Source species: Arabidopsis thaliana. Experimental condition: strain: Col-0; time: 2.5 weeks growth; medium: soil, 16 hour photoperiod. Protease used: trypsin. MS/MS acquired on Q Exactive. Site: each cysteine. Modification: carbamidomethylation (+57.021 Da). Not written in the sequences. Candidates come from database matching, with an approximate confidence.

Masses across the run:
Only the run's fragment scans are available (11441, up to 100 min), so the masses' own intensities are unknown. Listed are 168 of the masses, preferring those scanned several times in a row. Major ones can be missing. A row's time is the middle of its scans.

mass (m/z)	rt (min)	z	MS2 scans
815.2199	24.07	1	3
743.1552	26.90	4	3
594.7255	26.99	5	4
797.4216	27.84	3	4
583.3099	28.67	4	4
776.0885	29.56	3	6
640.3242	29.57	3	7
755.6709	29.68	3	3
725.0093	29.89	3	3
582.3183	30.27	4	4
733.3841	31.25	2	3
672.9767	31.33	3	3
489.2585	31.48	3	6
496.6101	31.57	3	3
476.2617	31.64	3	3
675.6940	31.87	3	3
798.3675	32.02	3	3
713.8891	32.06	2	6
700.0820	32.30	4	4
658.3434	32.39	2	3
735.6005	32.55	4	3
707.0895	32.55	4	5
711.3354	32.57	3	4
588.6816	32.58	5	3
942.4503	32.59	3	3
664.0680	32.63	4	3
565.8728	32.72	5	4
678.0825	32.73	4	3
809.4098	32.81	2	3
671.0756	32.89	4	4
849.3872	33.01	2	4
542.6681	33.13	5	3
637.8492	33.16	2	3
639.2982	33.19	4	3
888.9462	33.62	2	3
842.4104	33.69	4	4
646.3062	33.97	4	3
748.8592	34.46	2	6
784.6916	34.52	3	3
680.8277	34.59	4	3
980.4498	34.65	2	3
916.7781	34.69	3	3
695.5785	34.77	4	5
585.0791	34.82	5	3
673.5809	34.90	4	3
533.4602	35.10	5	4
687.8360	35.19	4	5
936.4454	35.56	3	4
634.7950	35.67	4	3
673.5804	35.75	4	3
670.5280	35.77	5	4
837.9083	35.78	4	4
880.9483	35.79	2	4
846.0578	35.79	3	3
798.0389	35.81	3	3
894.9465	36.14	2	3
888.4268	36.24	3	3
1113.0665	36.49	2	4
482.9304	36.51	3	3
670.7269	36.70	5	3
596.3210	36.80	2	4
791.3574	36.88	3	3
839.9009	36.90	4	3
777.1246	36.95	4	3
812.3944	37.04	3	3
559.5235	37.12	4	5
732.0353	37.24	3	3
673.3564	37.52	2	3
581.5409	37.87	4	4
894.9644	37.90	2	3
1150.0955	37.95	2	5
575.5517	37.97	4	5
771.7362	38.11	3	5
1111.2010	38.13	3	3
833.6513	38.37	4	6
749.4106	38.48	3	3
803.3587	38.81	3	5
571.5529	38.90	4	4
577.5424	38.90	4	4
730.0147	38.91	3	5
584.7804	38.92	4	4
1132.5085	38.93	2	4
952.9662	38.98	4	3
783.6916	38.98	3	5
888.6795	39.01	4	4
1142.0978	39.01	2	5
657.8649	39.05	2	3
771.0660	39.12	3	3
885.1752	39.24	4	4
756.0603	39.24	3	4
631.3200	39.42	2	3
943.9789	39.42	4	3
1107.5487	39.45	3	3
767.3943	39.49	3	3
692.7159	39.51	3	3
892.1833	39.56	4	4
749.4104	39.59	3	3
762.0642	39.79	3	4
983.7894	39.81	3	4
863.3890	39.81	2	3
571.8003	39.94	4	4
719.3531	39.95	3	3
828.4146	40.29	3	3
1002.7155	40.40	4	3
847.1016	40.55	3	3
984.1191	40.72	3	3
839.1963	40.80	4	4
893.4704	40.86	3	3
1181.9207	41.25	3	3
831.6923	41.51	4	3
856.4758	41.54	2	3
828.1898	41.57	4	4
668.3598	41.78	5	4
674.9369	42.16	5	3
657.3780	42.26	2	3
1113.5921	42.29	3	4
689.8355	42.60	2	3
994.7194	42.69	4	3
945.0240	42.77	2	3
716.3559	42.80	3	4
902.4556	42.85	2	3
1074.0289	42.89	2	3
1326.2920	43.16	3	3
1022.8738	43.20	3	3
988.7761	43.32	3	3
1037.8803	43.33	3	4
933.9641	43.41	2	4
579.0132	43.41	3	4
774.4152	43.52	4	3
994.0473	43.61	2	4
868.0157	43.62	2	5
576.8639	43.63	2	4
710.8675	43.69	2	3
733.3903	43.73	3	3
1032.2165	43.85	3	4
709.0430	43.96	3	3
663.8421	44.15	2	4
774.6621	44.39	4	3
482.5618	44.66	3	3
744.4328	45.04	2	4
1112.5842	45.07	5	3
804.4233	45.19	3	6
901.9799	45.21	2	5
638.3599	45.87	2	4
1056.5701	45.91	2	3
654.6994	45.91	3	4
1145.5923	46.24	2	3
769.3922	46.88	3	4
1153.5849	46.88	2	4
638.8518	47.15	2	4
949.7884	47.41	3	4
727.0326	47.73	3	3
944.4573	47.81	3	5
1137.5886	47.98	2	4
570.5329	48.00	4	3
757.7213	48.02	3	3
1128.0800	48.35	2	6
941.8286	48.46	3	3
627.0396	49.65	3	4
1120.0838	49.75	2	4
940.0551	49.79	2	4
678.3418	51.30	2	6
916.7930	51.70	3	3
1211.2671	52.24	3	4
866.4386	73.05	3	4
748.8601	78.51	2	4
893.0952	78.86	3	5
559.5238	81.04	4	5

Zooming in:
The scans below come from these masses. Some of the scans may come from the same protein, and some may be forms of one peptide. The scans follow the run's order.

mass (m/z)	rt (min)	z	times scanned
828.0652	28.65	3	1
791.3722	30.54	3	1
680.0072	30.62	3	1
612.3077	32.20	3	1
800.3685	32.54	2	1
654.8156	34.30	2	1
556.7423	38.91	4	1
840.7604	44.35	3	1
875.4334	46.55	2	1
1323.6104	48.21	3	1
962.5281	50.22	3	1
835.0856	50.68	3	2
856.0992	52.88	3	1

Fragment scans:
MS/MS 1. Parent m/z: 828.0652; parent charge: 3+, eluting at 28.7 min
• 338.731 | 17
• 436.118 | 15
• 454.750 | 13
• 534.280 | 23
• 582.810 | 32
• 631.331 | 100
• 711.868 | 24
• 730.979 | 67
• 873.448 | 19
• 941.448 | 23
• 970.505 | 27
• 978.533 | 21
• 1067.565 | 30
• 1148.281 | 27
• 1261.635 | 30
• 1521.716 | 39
Proposed sequence: AEATSAAPSSSSSSPPPPPSASGPTTR
How sure: about even
Source protein: E3 ubiquitin-protein ligase UPL3 (UPL3, Q6WWW4), if the peptide is right
Annotated peaks: 631.331 y13++, 582.810 y12++, 1067.565 y11, 970.505 y10, 534.280 y11++, 873.448 y9

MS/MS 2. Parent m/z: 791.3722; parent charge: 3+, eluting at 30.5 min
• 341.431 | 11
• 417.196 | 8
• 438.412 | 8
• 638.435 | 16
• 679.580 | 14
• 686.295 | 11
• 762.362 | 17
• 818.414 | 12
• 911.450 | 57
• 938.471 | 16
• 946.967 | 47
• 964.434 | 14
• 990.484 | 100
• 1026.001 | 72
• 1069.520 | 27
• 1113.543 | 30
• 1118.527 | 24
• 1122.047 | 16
Proposed sequence: M[Oxidation]SSASAGEYRPSAVSLSSNGGGQR
How sure: highly likely
Source protein: Conserved oligomeric Golgi complex subunit 1 (COG1, Q9FFF3)
Annotated peaks: 990.484 y20++, 1026.001 y21++, 911.450 y18++, 946.967 y19++, 1069.520 y22++, 818.414 y16++

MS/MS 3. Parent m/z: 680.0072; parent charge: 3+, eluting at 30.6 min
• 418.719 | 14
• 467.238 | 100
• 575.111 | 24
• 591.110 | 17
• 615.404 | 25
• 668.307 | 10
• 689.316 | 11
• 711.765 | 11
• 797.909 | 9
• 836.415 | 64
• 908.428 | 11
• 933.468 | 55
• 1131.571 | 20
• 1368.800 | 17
Proposed sequence: LSSSSSSSLAPTPPSSSTTTR
How sure: about even
Source protein: E3 ubiquitin-protein ligase UPL3 (UPL3, Q6WWW4), if the peptide is right
Annotated peaks: 467.238 y9++, 836.415 b9, 933.468 y9, 1131.571 y11

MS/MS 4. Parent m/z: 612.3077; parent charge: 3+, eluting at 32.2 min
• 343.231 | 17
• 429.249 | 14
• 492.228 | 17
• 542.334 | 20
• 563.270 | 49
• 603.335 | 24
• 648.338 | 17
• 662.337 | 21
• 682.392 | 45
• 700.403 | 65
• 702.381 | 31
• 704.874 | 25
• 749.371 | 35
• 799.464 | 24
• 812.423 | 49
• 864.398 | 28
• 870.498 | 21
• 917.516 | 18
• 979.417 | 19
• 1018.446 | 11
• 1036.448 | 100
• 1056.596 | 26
Proposed sequence: KGGSVLASVGDDSVADETK
How sure: almost certain
Source protein: Eukaryotic translation initiation factor 5B (AT9943_LOCUS5686, A0A7G2E3E1)
Annotated peaks: 1036.448 y10, 700.403 b8, 563.270 y5, 682.392 b8-H2O, 749.371 y7, 864.398 y8, 799.464 b9, 662.337 y6, 542.334 b6, 979.417 y9, 492.228 y4, 429.249 b5, 1018.446 y10-H2O

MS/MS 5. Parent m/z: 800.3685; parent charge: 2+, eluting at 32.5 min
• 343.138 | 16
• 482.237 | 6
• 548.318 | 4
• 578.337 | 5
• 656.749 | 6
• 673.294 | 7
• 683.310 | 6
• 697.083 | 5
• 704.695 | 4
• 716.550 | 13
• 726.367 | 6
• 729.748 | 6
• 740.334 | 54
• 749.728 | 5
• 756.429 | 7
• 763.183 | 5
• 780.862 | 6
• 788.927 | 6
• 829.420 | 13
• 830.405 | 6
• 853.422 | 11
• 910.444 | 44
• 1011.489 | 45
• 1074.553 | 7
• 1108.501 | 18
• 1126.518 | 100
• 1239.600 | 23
Proposed sequence: ASDSIDTGIGNSYGSR
How sure: almost certain
Source protein: E3 ubiquitin-protein ligase UPL3 (UPL3, Q6WWW4)
Annotated peaks: 1126.518 y11, 740.334 y7, 1011.489 y10, 910.444 y9, 1239.600 y12, 1108.501 y11-H2O, 853.422 y8, 683.310 y6, 482.237 y4

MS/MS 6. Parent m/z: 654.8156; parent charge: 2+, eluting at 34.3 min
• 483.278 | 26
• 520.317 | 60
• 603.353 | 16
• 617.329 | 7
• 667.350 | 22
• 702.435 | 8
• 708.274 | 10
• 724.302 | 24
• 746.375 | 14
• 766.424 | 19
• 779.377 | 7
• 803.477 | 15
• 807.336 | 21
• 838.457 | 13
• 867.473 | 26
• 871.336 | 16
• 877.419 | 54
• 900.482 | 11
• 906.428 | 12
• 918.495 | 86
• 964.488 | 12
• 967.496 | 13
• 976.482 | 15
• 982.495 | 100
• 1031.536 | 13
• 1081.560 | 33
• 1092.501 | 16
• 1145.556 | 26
Proposed sequence: YYDTVM[Oxidation]PYLK
How sure: almost certain
Source protein: Emb2734 (AXX17_At5g19740, A0A178UQ41)
Annotated peaks: 982.495 y8, 918.495 y8-CH4SO, 520.317 y4, 1081.560 y9-CH4SO, 1145.556 y9, 867.473 y7, 667.350 y5, 766.424 y6, 603.353 y5-CH4SO, 964.488 y8-H2O
Probably mixed in: LM[Oxidation]EYGNM[Oxidation]LVMEQENVK (3+, m/z 653.97): 617.329 y5, 724.302 b6, 746.375 y6, 871.336 b7, 877.419 y7, 976.482 y8

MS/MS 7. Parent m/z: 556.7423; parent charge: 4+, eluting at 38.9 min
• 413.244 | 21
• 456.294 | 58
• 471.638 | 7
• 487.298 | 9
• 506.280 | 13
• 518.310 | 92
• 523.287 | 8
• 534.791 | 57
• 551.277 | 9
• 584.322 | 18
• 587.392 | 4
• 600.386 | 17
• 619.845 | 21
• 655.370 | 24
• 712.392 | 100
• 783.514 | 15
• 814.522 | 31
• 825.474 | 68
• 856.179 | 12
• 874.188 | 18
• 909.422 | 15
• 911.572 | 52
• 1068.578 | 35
Proposed sequence: no reliable match

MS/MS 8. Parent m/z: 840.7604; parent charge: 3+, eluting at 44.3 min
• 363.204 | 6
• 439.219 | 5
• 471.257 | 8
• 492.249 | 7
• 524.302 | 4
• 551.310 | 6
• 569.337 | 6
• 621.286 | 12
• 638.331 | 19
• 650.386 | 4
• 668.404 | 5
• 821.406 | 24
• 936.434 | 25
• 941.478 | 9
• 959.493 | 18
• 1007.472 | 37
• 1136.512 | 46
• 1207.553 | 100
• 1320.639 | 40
Proposed sequence: QLVDIVGSM[Oxidation]LQIAEADSLEESTR
How sure: almost certain
Source protein: Emb2734 (AXX17_At5g19740, A0A178UQ41)
Annotated peaks: 1207.553 y11, 1136.512 y10, 1320.639 y12, 1007.472 y9, 936.434 y8, 821.406 y7, 959.493 b9, 621.286 y5, 941.478 b9-H2O, 492.249 y4, 569.337 b5, 363.204 y3, 668.404 b6, 439.219 b4-NH3, 650.386 b6-H2O

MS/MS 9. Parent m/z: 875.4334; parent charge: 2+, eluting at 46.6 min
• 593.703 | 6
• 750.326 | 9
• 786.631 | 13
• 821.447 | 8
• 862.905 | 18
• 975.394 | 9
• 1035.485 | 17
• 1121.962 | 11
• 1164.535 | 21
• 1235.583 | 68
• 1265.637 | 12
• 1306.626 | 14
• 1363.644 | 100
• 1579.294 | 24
Proposed sequence: SLSVGAAETALEEWMR
How sure: highly likely
Source protein: Pentatricopeptide repeat-containing protein At5g46580, chloroplastic (At5g46580, Q9LS25)
Annotated peaks: 1363.644 y12, 1235.583 y10, 1164.535 y9, 1035.485 y8, 1306.626 y11, 750.326 y5

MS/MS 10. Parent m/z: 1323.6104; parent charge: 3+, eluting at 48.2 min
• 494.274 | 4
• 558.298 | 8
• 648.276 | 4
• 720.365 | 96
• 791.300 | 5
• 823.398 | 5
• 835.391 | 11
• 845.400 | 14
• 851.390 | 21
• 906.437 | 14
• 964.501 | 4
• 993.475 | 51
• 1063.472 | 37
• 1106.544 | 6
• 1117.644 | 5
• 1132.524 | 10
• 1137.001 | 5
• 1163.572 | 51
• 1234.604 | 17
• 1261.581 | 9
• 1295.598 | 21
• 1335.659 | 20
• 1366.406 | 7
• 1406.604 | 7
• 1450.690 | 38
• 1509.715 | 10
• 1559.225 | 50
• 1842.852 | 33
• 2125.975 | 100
Proposed sequence: no confident match

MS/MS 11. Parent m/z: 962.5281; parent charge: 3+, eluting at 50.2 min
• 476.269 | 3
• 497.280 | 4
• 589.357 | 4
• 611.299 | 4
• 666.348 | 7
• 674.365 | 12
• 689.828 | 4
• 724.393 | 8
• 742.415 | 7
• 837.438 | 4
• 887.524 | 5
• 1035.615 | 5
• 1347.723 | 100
Proposed sequence: AGATTLNIPDTVGITLPSEFGQLITDLK
How sure: about even
Source protein: 2-isopropylmalate synthase 1, chloroplastic (IPMS1, Q9LPR4), if the peptide is right
Annotated peaks: 1347.723 y12, 674.365 y12++, 742.415 b8, 887.524 y8, 589.357 y5, 497.280 b6-H2O, 476.269 y4

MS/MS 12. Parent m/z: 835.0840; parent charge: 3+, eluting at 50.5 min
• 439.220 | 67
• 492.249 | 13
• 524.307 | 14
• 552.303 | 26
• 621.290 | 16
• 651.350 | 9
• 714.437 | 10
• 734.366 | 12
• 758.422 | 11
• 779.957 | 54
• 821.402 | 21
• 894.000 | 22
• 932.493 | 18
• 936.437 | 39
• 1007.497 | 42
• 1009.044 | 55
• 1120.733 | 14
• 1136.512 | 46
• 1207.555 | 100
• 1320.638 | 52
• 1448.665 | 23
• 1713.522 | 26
Against scan 8, this peptide measures about 17.03 Da lighter. The peaks in common include that scan's y4, y5, y7, y8, y10, y11 and y12. Shifted by that mass: that scan's b5 to 552.303.
Proposed sequence: [Gln->pyro-Glu]-QLVDIVGSM[Oxidation]LQIAEADSLEESTR
How sure: almost certain
Source protein: Emb2734 (AXX17_At5g19740, A0A178UQ41)
Annotated peaks: 1207.555 y11, 439.220 b4, 1320.638 y12, 1136.512 y10, 936.437 y8, 552.303 b5, 1448.665 y13, 821.402 y7, 621.290 y5, 524.307 a5, 492.249 y4, 734.366 y6

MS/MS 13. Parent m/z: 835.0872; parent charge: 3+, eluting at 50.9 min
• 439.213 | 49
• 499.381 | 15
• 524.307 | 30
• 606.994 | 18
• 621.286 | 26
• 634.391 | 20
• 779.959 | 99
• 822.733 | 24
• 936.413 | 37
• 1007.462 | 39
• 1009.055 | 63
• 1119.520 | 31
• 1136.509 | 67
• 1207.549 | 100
The same precursor as scan 12 and at about the same time. Shared peaks include scan 12's b4, y5, y10 and y11.
Proposed sequence: [Gln->pyro-Glu]-QLVDIVGSM[Oxidation]LQIAEADSLEESTR
How sure: highly likely
Source protein: Emb2734 (AXX17_At5g19740, A0A178UQ41)
Annotated peaks: 1207.549 y11, 1136.509 y10, 439.213 b4, 1007.462 y9, 936.413 y8, 621.286 y5

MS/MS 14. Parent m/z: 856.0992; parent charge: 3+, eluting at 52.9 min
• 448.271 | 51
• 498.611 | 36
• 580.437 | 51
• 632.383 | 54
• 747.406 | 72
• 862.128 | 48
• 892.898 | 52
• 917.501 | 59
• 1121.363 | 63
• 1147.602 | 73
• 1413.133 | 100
Proposed sequence: EPATLLEYSMNAVTEGIDAIATTR
How sure: about even
Source protein: 2-isopropylmalate synthase 1, chloroplastic (IPMS1, Q9LPR4) (or a close relative), if the peptide is right
Annotated peaks: 1147.602 y11, 747.406 y7, 917.501 y9, 632.383 y6

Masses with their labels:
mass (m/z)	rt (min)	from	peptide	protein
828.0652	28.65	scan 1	AEATSAAPSSSSSSPPPPPSASGPTTR (uncertain)	UPL3, if the peptide is right
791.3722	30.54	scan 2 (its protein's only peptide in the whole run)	M[Oxidation]SSASAGEYRPSAVSLSSNGGGQR	COG1 (rests on one peptide)
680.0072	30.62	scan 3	LSSSSSSSLAPTPPSSSTTTR (uncertain)	UPL3, if the peptide is right
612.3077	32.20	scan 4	KGGSVLASVGDDSVADETK	Eukaryotic translation initiation factor 5B (A0A7G2E3E1)
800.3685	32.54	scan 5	ASDSIDTGIGNSYGSR	UPL3
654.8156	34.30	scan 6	YYDTVM[Oxidation]PYLK	Emb2734 (A0A178UQ41)
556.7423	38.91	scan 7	unassigned	-
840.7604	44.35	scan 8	QLVDIVGSM[Oxidation]LQIAEADSLEESTR	Emb2734 (A0A178UQ41)
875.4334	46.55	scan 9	SLSVGAAETALEEWMR	At5g46580
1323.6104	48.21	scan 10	unassigned	-
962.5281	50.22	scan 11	AGATTLNIPDTVGITLPSEFGQLITDLK (uncertain)	IPMS1, if the peptide is right
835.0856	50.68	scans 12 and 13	[Gln->pyro-Glu]-QLVDIVGSM[Oxidation]LQIAEADSLEESTR	Emb2734 (A0A178UQ41)
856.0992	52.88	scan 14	EPATLLEYSMNAVTEGIDAIATTR (uncertain)	IPMS1 (or a close relative), if the peptide is right

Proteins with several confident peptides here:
- Scans 6, 8, 12 and 13: 2 peptides of Emb2734 (AXX17_At5g19740, A0A178UQ41). These scans cover residues 270-292 and 542-551 of its 1116 residues.